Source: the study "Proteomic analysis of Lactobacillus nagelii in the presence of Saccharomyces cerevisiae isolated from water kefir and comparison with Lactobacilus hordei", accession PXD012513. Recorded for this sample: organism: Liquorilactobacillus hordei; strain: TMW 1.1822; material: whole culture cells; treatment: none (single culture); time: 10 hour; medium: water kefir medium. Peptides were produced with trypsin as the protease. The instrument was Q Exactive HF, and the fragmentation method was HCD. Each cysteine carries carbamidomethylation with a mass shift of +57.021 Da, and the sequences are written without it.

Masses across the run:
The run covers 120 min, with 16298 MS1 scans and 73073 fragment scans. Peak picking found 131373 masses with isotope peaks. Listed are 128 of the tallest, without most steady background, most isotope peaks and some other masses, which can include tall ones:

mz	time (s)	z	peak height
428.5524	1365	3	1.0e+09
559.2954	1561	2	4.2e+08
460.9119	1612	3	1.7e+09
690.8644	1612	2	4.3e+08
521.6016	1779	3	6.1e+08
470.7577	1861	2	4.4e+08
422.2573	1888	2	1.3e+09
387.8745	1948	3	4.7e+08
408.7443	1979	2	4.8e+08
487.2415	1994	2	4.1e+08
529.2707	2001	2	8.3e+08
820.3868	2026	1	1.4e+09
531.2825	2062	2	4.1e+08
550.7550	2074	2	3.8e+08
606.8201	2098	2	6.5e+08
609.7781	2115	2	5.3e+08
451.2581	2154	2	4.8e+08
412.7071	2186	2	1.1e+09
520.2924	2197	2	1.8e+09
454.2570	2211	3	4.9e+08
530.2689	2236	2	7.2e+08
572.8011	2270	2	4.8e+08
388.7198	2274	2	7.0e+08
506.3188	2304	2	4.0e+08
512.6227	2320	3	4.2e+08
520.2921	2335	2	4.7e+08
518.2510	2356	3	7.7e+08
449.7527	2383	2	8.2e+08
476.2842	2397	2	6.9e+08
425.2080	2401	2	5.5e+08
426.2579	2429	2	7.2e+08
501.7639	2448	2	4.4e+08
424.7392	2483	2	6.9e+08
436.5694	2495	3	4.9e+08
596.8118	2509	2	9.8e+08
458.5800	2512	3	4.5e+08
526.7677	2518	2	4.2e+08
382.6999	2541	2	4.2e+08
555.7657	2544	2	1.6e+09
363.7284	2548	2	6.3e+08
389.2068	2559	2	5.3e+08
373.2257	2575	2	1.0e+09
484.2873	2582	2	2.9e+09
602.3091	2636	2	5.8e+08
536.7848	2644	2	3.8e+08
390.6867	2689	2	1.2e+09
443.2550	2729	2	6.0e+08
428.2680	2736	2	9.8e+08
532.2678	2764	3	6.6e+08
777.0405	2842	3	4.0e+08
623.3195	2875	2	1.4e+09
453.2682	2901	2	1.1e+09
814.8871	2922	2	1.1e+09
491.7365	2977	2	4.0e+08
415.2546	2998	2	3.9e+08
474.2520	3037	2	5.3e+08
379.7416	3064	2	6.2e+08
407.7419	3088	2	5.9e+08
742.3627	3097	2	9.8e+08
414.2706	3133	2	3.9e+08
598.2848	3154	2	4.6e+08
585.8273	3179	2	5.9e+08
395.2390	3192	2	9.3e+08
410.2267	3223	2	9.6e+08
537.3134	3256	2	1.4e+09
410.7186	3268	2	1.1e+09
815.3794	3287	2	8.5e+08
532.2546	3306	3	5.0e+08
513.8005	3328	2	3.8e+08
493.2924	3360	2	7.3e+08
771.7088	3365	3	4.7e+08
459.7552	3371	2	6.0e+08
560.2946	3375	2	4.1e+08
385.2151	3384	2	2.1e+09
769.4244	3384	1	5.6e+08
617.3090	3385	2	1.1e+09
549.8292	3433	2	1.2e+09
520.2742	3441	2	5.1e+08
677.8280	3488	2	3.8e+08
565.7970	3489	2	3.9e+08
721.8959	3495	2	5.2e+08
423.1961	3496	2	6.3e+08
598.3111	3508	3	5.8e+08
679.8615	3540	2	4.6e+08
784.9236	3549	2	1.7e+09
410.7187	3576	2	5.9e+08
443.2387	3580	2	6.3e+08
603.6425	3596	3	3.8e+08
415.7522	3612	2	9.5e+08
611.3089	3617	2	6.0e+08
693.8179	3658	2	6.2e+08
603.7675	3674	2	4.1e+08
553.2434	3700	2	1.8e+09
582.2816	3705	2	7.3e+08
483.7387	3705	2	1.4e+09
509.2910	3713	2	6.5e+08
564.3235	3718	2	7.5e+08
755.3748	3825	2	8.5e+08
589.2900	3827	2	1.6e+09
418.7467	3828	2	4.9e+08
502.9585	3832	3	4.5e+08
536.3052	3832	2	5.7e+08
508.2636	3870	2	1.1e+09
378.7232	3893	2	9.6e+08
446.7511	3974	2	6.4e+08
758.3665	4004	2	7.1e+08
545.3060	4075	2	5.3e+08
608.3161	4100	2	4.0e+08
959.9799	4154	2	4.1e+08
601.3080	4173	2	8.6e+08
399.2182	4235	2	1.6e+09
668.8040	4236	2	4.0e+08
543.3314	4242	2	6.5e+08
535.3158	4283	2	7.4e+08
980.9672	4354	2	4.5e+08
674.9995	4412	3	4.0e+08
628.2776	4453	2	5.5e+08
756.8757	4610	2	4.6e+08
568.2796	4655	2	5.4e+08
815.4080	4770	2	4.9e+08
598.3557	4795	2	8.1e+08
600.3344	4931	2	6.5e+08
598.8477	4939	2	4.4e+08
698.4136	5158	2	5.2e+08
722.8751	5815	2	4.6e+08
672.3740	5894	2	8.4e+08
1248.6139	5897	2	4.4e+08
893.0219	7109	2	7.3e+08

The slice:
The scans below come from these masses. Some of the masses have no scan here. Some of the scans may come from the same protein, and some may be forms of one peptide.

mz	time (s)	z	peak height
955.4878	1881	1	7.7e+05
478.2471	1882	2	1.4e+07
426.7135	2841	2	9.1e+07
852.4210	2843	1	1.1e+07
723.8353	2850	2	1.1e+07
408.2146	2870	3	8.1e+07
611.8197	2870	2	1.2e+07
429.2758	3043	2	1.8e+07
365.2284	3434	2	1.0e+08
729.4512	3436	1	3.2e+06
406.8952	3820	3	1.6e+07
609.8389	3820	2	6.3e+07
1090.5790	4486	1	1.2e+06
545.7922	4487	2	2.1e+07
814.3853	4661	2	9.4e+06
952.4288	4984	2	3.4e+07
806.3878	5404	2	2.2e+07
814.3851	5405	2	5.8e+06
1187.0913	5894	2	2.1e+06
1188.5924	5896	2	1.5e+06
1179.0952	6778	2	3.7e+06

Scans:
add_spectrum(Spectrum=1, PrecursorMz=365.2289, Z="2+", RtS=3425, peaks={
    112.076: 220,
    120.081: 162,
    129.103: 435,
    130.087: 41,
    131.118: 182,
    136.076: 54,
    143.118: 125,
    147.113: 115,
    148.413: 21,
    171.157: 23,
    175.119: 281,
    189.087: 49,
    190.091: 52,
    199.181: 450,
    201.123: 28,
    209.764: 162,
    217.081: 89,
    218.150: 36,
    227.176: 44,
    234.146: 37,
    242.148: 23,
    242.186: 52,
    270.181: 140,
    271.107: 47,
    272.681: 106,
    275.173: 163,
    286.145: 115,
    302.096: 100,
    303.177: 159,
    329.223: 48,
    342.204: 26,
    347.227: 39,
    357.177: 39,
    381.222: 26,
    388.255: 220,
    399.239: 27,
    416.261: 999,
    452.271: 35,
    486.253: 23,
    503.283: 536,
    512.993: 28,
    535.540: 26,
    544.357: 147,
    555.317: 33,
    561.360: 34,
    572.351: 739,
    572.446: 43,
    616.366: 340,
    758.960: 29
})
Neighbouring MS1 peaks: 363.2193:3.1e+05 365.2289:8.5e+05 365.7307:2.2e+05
Peptide: LLDLGAK, 99%
From: Tagatose-6-phosphate kinase (BSQ49_00325, A0A3Q8CAS1, Liquorilactobacillus hordei)
Fragment ions: 147.113 = y1, 218.150 = y2, 275.173 = y3, 388.255 = y4, 503.283 = y5, 616.366 = y6, 227.176 = b2, 342.204 = b3, 129.103 = y1-18, 130.087 = y1-17, 201.123 = y2-17, 486.253 = y5-17, 199.181 = a2, 242.148 = int. LGA, 357.177 = int. DLGA

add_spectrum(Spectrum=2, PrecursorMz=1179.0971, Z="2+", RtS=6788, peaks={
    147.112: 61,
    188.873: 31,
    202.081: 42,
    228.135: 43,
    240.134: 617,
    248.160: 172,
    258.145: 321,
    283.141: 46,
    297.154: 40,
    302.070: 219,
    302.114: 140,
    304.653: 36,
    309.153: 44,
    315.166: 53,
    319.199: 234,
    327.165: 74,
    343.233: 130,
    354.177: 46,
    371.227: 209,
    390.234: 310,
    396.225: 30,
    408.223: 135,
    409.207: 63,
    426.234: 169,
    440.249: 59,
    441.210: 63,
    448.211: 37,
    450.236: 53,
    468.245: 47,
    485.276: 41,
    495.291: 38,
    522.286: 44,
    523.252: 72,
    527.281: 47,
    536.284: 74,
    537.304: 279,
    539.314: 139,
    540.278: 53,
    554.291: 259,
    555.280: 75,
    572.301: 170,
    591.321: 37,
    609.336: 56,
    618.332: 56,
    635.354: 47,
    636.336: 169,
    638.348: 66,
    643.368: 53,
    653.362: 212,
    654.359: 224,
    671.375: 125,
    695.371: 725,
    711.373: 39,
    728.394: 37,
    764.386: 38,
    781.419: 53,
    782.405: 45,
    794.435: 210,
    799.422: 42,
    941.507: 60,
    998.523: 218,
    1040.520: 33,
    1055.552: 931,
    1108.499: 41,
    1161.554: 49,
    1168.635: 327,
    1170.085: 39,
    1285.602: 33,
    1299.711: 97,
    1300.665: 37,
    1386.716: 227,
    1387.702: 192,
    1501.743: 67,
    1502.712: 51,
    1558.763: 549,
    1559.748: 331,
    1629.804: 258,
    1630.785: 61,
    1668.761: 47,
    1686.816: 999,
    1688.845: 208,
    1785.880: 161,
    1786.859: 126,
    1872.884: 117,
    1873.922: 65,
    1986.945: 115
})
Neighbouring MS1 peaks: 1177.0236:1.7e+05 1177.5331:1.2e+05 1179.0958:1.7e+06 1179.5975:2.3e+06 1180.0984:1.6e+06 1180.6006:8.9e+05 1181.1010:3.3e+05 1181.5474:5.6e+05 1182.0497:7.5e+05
Peptide: GTVINSVGAGDSMIGGFVGTFAATK, 99%
From: Tagatose-6-phosphate kinase (BSQ49_00325, A0A3Q8CAS1, Liquorilactobacillus hordei)
Fragment ions: 147.112 = y1, 248.160 = y2, 319.199 = y3, 390.234 = y4, 537.304 = y5, 638.348 = y6, 695.371 = y7, 794.435 = y8, 941.507 = y9, 998.523 = y10, 1055.552 = y11, 1168.635 = y12, 1386.716 = y14, 1501.743 = y15, 1558.763 = y16, 1629.804 = y17, 1686.816 = y18, 1785.880 = y19, 1872.884 = y20, 1986.945 = y21, 258.145 = b3, 371.227 = b4, 485.276 = b5, 572.301 = b6, 671.375 = b7, 728.394 = b8, 799.422 = b9, 240.134 = b3-18, 468.245 = b5-17, 554.291 = b6-18, 555.280 = b6-17, 653.362 = b7-18, 711.373 = b8-17, 781.419 = b9-18, 782.405 = b9-17, 1040.520 = b12-18, 1285.602 = b14-17, 343.233 = a4, 1170.085 = precursor-18^2, 202.081 = int. NS, 228.135 = int. IN, 297.154 = int. INS-18, 315.166 = int. INS

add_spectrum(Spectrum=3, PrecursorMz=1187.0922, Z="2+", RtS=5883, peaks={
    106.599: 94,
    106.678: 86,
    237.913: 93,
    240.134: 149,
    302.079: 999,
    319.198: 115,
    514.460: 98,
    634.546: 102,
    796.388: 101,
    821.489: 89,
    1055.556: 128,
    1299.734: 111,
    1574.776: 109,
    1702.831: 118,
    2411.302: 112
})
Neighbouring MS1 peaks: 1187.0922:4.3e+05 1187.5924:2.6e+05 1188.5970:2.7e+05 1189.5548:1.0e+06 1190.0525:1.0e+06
Against scan 2, the neutral mass is about 15.99 Da heavier. The peaks in common include scan 2's y3 and y11. Moved by the same mass: scan 2's y16 to 1574.776, y18 to 1702.831.
Peptide: GTVINSVGAGDSM[Oxidation]IGGFVGTFAATK, 60%
From: Tagatose-6-phosphate kinase (BSQ49_00325, A0A3Q8CAS1, Liquorilactobacillus hordei), if the peptide is right
Fragment ions: 319.198 = y3, 1055.556 = y11, 1574.776 = y16, 1702.831 = y18, 240.134 = b3-18

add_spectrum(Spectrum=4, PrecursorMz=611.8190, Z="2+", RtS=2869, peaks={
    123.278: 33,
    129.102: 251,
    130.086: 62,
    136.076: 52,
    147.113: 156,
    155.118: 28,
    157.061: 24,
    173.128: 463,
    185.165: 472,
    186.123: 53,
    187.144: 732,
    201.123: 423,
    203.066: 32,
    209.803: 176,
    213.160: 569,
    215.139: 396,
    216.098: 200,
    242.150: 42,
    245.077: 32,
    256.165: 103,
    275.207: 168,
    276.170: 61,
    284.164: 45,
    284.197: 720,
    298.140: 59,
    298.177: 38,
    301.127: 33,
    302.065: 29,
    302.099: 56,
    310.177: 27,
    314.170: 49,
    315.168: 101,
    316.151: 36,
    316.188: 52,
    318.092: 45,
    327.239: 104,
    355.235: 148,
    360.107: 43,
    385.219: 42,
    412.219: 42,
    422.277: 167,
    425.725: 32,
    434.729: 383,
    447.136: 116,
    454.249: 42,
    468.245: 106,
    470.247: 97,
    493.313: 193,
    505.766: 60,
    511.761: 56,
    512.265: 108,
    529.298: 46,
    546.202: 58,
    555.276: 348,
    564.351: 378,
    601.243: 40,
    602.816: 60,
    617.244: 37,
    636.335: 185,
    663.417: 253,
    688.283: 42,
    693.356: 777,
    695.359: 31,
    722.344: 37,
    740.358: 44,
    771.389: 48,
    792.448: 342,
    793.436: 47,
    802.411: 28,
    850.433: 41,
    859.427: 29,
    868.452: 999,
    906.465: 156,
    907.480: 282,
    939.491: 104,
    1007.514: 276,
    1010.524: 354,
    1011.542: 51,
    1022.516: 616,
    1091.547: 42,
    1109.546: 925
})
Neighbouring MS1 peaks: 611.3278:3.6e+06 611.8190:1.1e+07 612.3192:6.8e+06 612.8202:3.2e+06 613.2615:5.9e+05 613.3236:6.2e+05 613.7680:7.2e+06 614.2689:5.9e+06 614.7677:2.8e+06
Peptide: ISDDEVAAFKK, 99%
From: Tagatose-6-phosphate kinase (BSQ49_00325, A0A3Q8CAS1, Liquorilactobacillus hordei)
Fragment ions: 147.113 = y1, 275.207 = y2, 422.277 = y3, 493.313 = y4, 564.351 = y5, 663.417 = y6, 907.480 = y8, 454.249 = y8^2, 1022.516 = y9, 511.761 = y9^2, 1109.546 = y10, 555.276 = y10^2, 201.123 = b2, 316.151 = b3, 129.102 = y1-18, 130.086 = y1-17, 1091.547 = y10-18, 298.140 = b3-18, 173.128 = a2, 602.816 = precursor-18^2, 242.150 = int. VAA, 318.092 = int. SDD, 360.107 = int. DDE, 447.136 = int. SDDE

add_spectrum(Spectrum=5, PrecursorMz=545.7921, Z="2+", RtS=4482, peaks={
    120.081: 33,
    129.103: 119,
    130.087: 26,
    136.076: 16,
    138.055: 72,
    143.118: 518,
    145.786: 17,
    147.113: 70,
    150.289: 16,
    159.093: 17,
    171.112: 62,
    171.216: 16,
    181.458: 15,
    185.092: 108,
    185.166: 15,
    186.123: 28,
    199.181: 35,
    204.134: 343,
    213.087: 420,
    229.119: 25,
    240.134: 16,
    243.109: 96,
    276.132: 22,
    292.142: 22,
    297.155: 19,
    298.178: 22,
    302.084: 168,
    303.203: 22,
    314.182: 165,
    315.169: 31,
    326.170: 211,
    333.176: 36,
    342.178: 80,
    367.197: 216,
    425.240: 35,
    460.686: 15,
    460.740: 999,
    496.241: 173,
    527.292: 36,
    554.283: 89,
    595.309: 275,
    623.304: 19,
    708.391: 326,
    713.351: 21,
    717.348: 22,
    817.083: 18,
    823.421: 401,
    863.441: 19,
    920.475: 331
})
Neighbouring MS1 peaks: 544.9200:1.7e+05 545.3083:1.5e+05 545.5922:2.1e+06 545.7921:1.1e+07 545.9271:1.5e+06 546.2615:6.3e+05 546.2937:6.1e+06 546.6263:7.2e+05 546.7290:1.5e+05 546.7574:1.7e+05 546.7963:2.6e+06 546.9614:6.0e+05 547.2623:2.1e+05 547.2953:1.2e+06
Peptide: GIPDIVEYGK, 99%
From: Tagatose-6-phosphate kinase (BSQ49_00325, A0A3Q8CAS1, Liquorilactobacillus hordei)
Fragment ions: 147.113 = y1, 204.134 = y2, 367.197 = y3, 496.241 = y4, 595.309 = y5, 708.391 = y6, 823.421 = y7, 920.475 = y8, 460.740 = y8^2, 171.112 = b2, 129.103 = y1-18, 130.087 = y1-17, 186.123 = y2-18, 143.118 = a2, 185.092 = int. PD-28, 213.087 = int. PD, 229.119 = int. DI, 326.170 = int. IPD, 425.240 = int. PDIV, 554.283 = int. PDIVE, 717.348 = int. PDIVEY, 136.076 = imm. Y

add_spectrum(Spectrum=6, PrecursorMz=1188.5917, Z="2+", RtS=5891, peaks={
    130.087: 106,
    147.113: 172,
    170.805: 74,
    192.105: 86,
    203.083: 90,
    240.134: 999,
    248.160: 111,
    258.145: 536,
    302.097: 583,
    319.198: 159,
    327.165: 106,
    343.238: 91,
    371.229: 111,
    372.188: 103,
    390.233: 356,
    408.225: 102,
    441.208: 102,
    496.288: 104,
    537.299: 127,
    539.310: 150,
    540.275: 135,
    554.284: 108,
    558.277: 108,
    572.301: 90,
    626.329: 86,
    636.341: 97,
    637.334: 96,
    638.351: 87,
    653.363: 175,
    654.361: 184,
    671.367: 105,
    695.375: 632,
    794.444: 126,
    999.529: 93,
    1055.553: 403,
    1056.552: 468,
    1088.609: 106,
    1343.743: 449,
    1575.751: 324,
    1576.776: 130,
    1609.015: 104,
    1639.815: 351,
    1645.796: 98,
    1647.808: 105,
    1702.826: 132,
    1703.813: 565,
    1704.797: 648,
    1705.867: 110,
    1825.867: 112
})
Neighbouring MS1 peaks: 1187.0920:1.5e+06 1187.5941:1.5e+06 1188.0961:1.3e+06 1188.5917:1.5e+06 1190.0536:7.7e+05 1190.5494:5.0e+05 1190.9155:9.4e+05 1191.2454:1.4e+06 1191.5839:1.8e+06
Peptide: GTVINSVGAGDSM[Oxidation]IGGFVGTFAATK at M+3, 99%
From: Tagatose-6-phosphate kinase (BSQ49_00325, A0A3Q8CAS1, Liquorilactobacillus hordei)
Fragment ions: 147.113 = y1, 248.160 = y2, 319.198 = y3, 390.233 = y4, 537.299 = y5, 638.351 = y6, 695.375 = y7, 794.444 = y8, 1055.553 = y11, 1645.796 = y17, 1702.826 = y18, 258.145 = b3, 371.229 = b4, 572.301 = b6, 671.367 = b7, 130.087 = y1-17, 240.134 = b3-18, 554.284 = b6-18, 653.363 = b7-18, 654.361 = b7-18 iso1, 1056.552 = y11 iso1

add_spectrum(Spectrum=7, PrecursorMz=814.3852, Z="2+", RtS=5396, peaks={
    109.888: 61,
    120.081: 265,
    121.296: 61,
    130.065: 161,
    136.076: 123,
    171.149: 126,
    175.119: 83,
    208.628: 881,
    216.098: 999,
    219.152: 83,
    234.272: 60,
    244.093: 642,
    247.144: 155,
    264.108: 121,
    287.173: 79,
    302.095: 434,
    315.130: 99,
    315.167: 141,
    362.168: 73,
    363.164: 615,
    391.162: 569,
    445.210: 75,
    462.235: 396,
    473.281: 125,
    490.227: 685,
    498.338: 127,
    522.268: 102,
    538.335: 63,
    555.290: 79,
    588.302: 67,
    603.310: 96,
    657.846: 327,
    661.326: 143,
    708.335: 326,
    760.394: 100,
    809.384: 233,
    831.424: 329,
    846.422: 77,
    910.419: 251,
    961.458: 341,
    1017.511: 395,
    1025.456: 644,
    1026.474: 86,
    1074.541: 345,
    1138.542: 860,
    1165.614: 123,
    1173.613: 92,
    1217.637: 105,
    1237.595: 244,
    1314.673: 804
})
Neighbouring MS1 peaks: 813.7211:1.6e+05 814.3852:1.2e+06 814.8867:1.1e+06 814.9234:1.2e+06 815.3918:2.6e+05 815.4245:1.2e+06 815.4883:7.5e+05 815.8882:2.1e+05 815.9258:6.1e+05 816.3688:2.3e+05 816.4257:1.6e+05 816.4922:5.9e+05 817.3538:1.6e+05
Peptide: GADFVIDTTGESLM[Oxidation]R, 99%
From: Tagatose-6-phosphate kinase (BSQ49_00325, A0A3Q8CAS1, Liquorilactobacillus hordei)
Fragment ions: 175.119 = y1, 522.268 = y4, 708.335 = y6, 809.384 = y7, 910.419 = y8, 1025.456 = y9, 1138.542 = y10, 1237.595 = y11, 244.093 = b3, 391.162 = b4, 490.227 = b5, 603.310 = b6, 961.458 = y9-64, 1074.541 = y10-64, 1173.613 = y11-64, 216.098 = a3, 363.164 = a4, 462.235 = a5, 247.144 = int. FV, 362.168 = int. DFV, 120.081 = imm. F

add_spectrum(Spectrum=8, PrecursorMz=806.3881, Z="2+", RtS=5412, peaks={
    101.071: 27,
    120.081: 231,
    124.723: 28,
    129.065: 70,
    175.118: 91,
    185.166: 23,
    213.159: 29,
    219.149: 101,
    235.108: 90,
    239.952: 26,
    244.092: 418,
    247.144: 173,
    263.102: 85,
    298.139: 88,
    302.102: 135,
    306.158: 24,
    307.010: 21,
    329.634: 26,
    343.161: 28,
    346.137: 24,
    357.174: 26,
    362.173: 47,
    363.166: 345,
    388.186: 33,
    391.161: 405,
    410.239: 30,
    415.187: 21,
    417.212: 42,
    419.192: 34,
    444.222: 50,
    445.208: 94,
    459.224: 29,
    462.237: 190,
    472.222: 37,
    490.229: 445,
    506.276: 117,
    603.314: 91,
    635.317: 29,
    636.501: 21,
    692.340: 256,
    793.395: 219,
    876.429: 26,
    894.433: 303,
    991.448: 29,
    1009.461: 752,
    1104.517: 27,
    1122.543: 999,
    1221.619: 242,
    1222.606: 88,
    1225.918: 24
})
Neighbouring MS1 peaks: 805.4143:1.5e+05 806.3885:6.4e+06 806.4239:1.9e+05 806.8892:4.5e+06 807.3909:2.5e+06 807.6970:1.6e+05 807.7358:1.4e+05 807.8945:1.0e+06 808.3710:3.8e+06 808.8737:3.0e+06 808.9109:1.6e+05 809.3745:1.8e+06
Relative to scan 7, the neutral mass is about 15.99 Da lighter. The peaks in common include that scan's b3, b4, b5, b6 and y1. Shifted by that mass: scan 7's y4 to 506.276, y6 to 692.340, y7 to 793.395, y8 to 894.433, y9 to 1009.461.
Peptide: GADFVIDTTGESLMR, 99%
From: Tagatose-6-phosphate kinase (BSQ49_00325, A0A3Q8CAS1, Liquorilactobacillus hordei)
Fragment ions: 175.118 = y1, 306.158 = y2, 506.276 = y4, 635.317 = y5, 692.340 = y6, 793.395 = y7, 894.433 = y8, 1009.461 = y9, 1122.543 = y10, 1221.619 = y11, 129.065 = b2, 244.092 = b3, 391.161 = b4, 490.229 = b5, 603.314 = b6, 876.429 = y8-18, 991.448 = y9-18, 472.222 = b5-18, 101.071 = a2, 363.166 = a4, 462.237 = a5, 185.166 = int. VI-28, 213.159 = int. VI, 219.149 = int. FV-28, 235.108 = int. DF-28, 247.144 = int. FV, 263.102 = int. DF, 362.173 = int. DFV, 120.081 = imm. F

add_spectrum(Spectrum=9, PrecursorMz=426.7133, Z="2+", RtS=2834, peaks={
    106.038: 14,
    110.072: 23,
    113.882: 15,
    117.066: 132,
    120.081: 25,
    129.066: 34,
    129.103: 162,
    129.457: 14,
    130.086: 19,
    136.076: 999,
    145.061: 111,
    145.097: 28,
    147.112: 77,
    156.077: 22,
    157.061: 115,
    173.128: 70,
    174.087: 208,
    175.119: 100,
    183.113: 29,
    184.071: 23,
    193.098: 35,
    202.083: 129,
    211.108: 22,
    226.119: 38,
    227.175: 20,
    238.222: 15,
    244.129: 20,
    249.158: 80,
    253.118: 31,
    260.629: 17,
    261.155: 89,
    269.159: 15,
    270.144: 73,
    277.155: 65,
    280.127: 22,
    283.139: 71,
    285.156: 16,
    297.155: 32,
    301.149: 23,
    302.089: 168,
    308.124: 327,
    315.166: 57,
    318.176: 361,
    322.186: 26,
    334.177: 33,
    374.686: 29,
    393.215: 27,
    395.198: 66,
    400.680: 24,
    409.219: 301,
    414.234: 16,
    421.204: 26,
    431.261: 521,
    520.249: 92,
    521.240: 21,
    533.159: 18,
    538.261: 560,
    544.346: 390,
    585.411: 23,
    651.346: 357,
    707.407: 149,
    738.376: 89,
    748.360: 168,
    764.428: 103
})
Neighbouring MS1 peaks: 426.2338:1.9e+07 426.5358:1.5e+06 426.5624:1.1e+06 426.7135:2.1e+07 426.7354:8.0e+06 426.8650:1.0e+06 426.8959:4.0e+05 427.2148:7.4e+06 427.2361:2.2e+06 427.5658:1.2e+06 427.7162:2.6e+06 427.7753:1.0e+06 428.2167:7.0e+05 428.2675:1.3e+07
Peptide: NSLESFR, 99%
From: Tagatose-6-phosphate kinase (BSQ49_00325, A0A3Q8CAS1, Liquorilactobacillus hordei)
Fragment ions: 175.119 = y1, 322.186 = y2, 409.219 = y3, 538.261 = y4, 651.346 = y5, 738.376 = y6, 202.083 = b2, 315.166 = b3, 520.249 = y4-18, 521.240 = y4-17, 260.629 = y4-18^2, 184.071 = b2-18, 297.155 = b3-18, 174.087 = a2, 120.081 = imm. F
Probably mixed in: SGYLLGNK, charge 2, m/z 426.23; its peaks: 145.061 = b2, 147.112 = y1, 261.155 = y2, 308.124 = b3, 318.176 = y3, 431.261 = y4, 544.346 = y5, 707.407 = y6, 764.428 = y7

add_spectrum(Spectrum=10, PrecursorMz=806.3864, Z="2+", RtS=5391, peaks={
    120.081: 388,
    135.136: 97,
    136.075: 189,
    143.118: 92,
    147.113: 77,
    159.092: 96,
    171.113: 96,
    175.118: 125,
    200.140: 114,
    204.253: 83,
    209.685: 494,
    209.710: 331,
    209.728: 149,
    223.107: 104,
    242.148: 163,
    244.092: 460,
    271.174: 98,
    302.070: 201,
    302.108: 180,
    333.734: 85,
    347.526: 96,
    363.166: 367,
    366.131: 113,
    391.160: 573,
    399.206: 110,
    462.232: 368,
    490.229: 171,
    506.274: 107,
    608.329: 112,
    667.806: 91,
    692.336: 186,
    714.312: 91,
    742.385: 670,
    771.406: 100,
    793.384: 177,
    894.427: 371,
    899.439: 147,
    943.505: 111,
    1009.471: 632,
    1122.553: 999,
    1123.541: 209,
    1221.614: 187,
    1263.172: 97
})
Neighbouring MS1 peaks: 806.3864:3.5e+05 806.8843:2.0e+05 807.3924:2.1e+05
The same precursor as scan 8 and at about the same time. Recurring here: scan 8's y1, y4, y6, y7, y8, y9, y10 and y11.
Peptide: GADFVIDTTGESLMR, 99%
From: Tagatose-6-phosphate kinase (BSQ49_00325, A0A3Q8CAS1, Liquorilactobacillus hordei)
Fragment ions: 175.118 = y1, 506.274 = y4, 692.336 = y6, 793.384 = y7, 894.427 = y8, 1009.471 = y9, 1122.553 = y10, 1221.614 = y11, 244.092 = b3, 391.160 = b4, 490.229 = b5, 363.166 = a4, 462.232 = a5, 120.081 = imm. F

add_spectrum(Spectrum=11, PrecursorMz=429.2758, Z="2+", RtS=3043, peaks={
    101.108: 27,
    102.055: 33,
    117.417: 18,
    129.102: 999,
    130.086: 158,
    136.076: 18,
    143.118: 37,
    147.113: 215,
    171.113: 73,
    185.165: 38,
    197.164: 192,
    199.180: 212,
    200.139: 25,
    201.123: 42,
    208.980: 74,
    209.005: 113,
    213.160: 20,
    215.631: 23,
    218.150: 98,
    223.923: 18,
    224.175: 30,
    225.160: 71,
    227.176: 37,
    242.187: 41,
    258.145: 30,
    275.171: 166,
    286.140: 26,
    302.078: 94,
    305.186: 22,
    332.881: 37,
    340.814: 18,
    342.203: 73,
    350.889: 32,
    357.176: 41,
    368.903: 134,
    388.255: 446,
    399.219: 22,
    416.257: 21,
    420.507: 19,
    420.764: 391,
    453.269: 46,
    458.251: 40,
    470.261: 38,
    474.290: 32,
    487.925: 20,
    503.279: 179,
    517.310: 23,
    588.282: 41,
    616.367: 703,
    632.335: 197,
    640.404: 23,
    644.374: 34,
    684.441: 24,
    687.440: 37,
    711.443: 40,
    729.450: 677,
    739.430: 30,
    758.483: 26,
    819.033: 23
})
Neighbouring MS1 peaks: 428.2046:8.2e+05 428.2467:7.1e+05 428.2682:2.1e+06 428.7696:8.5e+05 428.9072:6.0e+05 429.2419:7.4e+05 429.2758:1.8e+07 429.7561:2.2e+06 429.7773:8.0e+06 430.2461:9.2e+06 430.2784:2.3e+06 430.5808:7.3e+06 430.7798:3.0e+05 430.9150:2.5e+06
Relative to scan 1, the neutral mass is about 128.09 Da heavier. The peaks in common include that scan's y1, y2, y3, y4, y5 and y6.
Peptide: KLLDLGAK, 99%
From: Tagatose-6-phosphate kinase (BSQ49_00325, A0A3Q8CAS1, Liquorilactobacillus hordei)
Fragment ions: 147.113 = y1, 218.150 = y2, 275.171 = y3, 388.255 = y4, 503.279 = y5, 616.367 = y6, 729.450 = y7, 242.187 = b2, 640.404 = b6, 711.443 = b7, 129.102 = y1-18, 130.086 = y1-17, 200.139 = y2-18, 201.123 = y2-17, 258.145 = y3-17, 224.175 = b2-18, 225.160 = b2-17, 453.269 = b4-17, 101.108 = a1, 420.764 = precursor-17^2, 143.118 = int. LG-28, 171.113 = int. LG, 199.180 = int. LL-28, 227.176 = int. LL, 286.140 = int. DLG, 342.203 = int. LLD, 357.176 = int. DLGA

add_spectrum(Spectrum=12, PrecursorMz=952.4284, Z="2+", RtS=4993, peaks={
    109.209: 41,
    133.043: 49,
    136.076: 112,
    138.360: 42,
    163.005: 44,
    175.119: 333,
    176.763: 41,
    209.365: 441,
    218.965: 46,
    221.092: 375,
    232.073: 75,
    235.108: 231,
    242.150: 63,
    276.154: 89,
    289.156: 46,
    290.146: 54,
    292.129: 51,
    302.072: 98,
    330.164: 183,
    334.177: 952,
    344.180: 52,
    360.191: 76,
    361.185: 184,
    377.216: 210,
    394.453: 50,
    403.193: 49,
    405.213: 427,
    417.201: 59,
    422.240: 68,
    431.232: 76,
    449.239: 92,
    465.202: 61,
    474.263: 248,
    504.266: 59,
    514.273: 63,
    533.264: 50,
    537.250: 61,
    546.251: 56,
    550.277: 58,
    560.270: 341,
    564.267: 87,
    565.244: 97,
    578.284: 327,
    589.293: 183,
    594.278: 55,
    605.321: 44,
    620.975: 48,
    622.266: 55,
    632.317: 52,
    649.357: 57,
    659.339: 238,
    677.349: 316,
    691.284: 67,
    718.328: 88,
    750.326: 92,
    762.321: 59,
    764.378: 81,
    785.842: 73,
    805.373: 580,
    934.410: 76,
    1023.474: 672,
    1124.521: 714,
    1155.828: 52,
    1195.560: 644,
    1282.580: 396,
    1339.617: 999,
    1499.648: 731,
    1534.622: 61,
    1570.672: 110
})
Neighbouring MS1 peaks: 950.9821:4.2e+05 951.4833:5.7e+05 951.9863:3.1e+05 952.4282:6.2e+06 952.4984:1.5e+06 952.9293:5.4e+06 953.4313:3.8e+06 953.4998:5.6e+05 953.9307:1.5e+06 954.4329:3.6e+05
Peptide: YGLACGSATAFSEDLADR, 99%
From: Tagatose-6-phosphate kinase (BSQ49_00325, A0A3Q8CAS1, Liquorilactobacillus hordei)
Fragment ions: 175.119 = y1, 290.146 = y2, 361.185 = y3, 474.263 = y4, 589.293 = y5, 718.328 = y6, 805.373 = y7, 1023.474 = y9, 1124.521 = y10, 1195.560 = y11, 1282.580 = y12, 1339.617 = y13, 1499.648 = y14, 750.326 = y14^2, 1570.672 = y15, 785.842 = y15^2, 221.092 = b2, 334.177 = b3, 405.213 = b4, 565.244 = b5, 622.266 = b6, 691.284 = b7-18, 762.321 = b8-18, 934.410 = b10-18, 377.216 = a4, 537.250 = a5, 232.073 = int. AC, 235.108 = int. FS, 242.150 = int. GLA, 133.043 = imm. C(cam), 136.076 = imm. Y

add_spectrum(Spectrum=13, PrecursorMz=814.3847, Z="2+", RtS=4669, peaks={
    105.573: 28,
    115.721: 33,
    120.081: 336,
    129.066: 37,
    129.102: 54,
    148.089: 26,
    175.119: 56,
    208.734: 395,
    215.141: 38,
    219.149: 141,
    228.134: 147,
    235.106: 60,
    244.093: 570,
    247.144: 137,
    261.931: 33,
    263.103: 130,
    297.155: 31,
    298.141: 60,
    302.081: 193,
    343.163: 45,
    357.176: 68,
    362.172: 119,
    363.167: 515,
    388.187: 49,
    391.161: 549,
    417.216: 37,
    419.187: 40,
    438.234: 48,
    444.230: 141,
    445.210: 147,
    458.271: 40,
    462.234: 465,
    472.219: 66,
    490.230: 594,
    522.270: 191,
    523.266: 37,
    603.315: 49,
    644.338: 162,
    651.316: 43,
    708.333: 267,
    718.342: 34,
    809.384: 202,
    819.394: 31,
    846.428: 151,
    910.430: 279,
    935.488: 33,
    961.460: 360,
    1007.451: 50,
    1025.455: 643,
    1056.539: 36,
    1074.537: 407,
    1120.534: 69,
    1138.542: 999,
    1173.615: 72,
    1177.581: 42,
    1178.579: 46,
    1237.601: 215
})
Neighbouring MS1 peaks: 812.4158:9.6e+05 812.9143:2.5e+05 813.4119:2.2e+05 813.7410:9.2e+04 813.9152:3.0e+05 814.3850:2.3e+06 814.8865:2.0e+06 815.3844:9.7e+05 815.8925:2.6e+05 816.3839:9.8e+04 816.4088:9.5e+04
Same precursor as scan 7, but 12 min earlier. The peaks in common include that scan's y1, y4, y6, y7, y8, y9, y10 and y11.
Peptide: GADFVIDTTGESLM[Oxidation]R, 99%
From: Tagatose-6-phosphate kinase (BSQ49_00325, A0A3Q8CAS1, Liquorilactobacillus hordei)
Fragment ions: 175.119 = y1, 522.270 = y4, 651.316 = y5, 708.333 = y6, 809.384 = y7, 910.430 = y8, 1025.455 = y9, 1138.542 = y10, 1237.601 = y11, 129.066 = b2, 244.093 = b3, 391.161 = b4, 490.230 = b5, 603.315 = b6, 718.342 = b7, 819.394 = b8, 458.271 = y4-64, 644.338 = y6-64, 846.428 = y8-64, 961.460 = y9-64, 1007.451 = y9-18, 1074.537 = y10-64, 1120.534 = y10-18, 1173.615 = y11-64, 472.219 = b5-18, 363.167 = a4, 462.234 = a5, 219.149 = int. FV-28, 235.106 = int. DF-28, 247.144 = int. FV, 263.103 = int. DF, 362.172 = int. DFV, 120.081 = imm. F

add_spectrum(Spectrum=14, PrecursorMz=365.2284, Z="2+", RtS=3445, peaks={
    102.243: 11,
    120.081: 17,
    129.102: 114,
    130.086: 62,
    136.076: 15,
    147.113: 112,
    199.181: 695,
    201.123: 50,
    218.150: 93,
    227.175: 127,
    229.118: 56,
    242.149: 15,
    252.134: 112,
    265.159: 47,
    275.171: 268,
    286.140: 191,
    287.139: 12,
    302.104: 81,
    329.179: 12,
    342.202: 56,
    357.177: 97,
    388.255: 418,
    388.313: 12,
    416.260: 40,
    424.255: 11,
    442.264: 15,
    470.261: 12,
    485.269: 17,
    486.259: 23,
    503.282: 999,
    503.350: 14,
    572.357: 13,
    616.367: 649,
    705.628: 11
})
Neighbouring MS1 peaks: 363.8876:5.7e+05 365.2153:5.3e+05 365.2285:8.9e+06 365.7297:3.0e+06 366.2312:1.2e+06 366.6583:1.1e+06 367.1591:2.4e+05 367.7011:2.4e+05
Same precursor as scan 1 and at about the same time. The peaks in common include that scan's b2, b3, y1, y2, y3, y4, y5 and y6.
Peptide: LLDLGAK, 99%
From: Tagatose-6-phosphate kinase (BSQ49_00325, A0A3Q8CAS1, Liquorilactobacillus hordei)
Fragment ions: 147.113 = y1, 218.150 = y2, 275.171 = y3, 388.255 = y4, 503.282 = y5, 616.367 = y6, 227.175 = b2, 342.202 = b3, 129.102 = y1-18, 130.086 = y1-17, 201.123 = y2-17, 485.269 = y5-18, 486.259 = y5-17, 199.181 = a2, 229.118 = int. LD, 242.149 = int. LGA, 286.140 = int. DLG, 357.177 = int. DLGA

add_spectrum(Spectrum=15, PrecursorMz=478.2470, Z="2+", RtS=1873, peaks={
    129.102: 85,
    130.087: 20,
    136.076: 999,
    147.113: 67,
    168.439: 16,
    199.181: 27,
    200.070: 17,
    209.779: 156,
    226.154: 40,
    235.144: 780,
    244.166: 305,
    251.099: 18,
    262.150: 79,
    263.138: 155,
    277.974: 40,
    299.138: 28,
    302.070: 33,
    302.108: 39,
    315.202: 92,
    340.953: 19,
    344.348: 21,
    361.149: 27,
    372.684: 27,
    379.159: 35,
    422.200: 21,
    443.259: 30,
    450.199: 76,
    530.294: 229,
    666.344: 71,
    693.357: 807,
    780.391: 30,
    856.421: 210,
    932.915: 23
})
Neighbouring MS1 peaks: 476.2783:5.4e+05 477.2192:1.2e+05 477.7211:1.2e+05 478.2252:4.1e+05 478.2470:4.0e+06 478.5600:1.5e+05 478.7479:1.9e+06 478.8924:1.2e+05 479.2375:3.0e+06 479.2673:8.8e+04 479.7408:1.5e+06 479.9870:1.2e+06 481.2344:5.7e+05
Peptide: VYYSQAPK, 99%
From: Tagatose-6-phosphate kinase (BSQ49_00325, A0A3Q8CAS1, Liquorilactobacillus hordei)
Fragment ions: 147.113 = y1, 244.166 = y2, 315.202 = y3, 443.259 = y4, 530.294 = y5, 693.357 = y6, 856.421 = y7, 263.138 = b2, 129.102 = y1-18, 130.087 = y1-17, 226.154 = y2-18, 235.144 = a2, 361.149 = int. YSQ-18, 379.159 = int. YSQ, 450.199 = int. YSQA, 136.076 = imm. Y

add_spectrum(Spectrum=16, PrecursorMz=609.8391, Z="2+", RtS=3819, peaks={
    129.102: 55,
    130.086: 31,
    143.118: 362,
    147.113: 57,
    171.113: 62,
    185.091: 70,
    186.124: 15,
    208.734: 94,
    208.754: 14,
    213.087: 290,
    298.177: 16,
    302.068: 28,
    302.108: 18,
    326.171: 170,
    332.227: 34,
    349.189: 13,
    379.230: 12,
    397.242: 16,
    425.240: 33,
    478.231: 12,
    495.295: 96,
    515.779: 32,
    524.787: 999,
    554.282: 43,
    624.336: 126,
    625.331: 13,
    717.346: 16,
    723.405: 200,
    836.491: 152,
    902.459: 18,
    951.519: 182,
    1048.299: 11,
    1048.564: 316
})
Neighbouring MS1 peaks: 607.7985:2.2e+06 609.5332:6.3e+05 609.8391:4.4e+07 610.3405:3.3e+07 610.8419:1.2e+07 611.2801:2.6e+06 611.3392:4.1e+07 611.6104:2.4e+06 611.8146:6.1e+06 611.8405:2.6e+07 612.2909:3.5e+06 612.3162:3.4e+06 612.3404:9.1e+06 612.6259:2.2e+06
Against scan 5, the neutral mass is about 128.09 Da heavier. The peaks in common include that scan's b2 and y1. Moved by the same mass: that scan's y2 to 332.227 (y3 here), y3 to 495.295 (y4 here), y4 to 624.336 (y5 here), y5 to 723.405 (y6 here), y6 to 836.491 (y7 here).
Peptide: GIPDIVEYGKK, 99%
From: Tagatose-6-phosphate kinase (BSQ49_00325, A0A3Q8CAS1, Liquorilactobacillus hordei)
Fragment ions: 147.113 = y1, 332.227 = y3, 495.295 = y4, 624.336 = y5, 723.405 = y6, 836.491 = y7, 951.519 = y8, 1048.564 = y9, 524.787 = y9^2, 171.113 = b2, 129.102 = y1-18, 130.086 = y1-17, 515.779 = y9-18^2, 143.118 = a2, 185.091 = int. PD-28, 186.124 = int. GK, 213.087 = int. PD, 326.171 = int. IPD, 349.189 = int. YGK, 425.240 = int. PDIV, 478.231 = int. EYGK, 554.282 = int. PDIVE, 717.346 = int. PDIVEY

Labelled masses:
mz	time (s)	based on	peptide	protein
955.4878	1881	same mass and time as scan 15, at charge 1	VYYSQAPK	Tagatose-6-phosphate kinase (A0A3Q8CAS1)
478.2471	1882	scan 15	VYYSQAPK	Tagatose-6-phosphate kinase (A0A3Q8CAS1)
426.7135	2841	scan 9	NSLESFR	Tagatose-6-phosphate kinase (A0A3Q8CAS1)
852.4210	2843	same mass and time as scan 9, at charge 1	NSLESFR	Tagatose-6-phosphate kinase (A0A3Q8CAS1)
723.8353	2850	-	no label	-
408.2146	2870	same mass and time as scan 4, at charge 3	ISDDEVAAFKK	Tagatose-6-phosphate kinase (A0A3Q8CAS1)
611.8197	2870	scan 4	ISDDEVAAFKK	Tagatose-6-phosphate kinase (A0A3Q8CAS1)
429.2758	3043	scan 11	KLLDLGAK	Tagatose-6-phosphate kinase (A0A3Q8CAS1)
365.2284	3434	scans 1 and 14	LLDLGAK	Tagatose-6-phosphate kinase (A0A3Q8CAS1)
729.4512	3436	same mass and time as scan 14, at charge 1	LLDLGAK	Tagatose-6-phosphate kinase (A0A3Q8CAS1)
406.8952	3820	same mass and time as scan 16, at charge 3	GIPDIVEYGKK	Tagatose-6-phosphate kinase (A0A3Q8CAS1)
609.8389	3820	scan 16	GIPDIVEYGKK	Tagatose-6-phosphate kinase (A0A3Q8CAS1)
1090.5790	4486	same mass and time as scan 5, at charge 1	GIPDIVEYGK	Tagatose-6-phosphate kinase (A0A3Q8CAS1)
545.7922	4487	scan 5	GIPDIVEYGK	Tagatose-6-phosphate kinase (A0A3Q8CAS1)
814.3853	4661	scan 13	GADFVIDTTGESLM[Oxidation]R	Tagatose-6-phosphate kinase (A0A3Q8CAS1)
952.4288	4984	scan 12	YGLACGSATAFSEDLADR	Tagatose-6-phosphate kinase (A0A3Q8CAS1)
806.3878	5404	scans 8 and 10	GADFVIDTTGESLMR	Tagatose-6-phosphate kinase (A0A3Q8CAS1)
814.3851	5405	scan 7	GADFVIDTTGESLM[Oxidation]R	Tagatose-6-phosphate kinase (A0A3Q8CAS1)
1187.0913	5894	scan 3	GTVINSVGAGDSM[Oxidation]IGGFVGTFAATK (uncertain)	Tagatose-6-phosphate kinase (A0A3Q8CAS1), if the peptide is right
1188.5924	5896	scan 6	GTVINSVGAGDSM[Oxidation]IGGFVGTFAATK at M+3	Tagatose-6-phosphate kinase (A0A3Q8CAS1)
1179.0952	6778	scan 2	GTVINSVGAGDSMIGGFVGTFAATK	Tagatose-6-phosphate kinase (A0A3Q8CAS1)

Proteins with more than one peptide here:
- Scans 1, 2, 4, 5, 6, 7, 8, 9, 10, 11, 12, 13, 14, 15 and 16: 10 peptides of Tagatose-6-phosphate kinase (BSQ49_00325, A0A3Q8CAS1, Liquorilactobacillus hordei). These scans cover residues 108-118, 155-169, 195-212 and 231-288 of its 305 residues. Scan 3 may belong here too.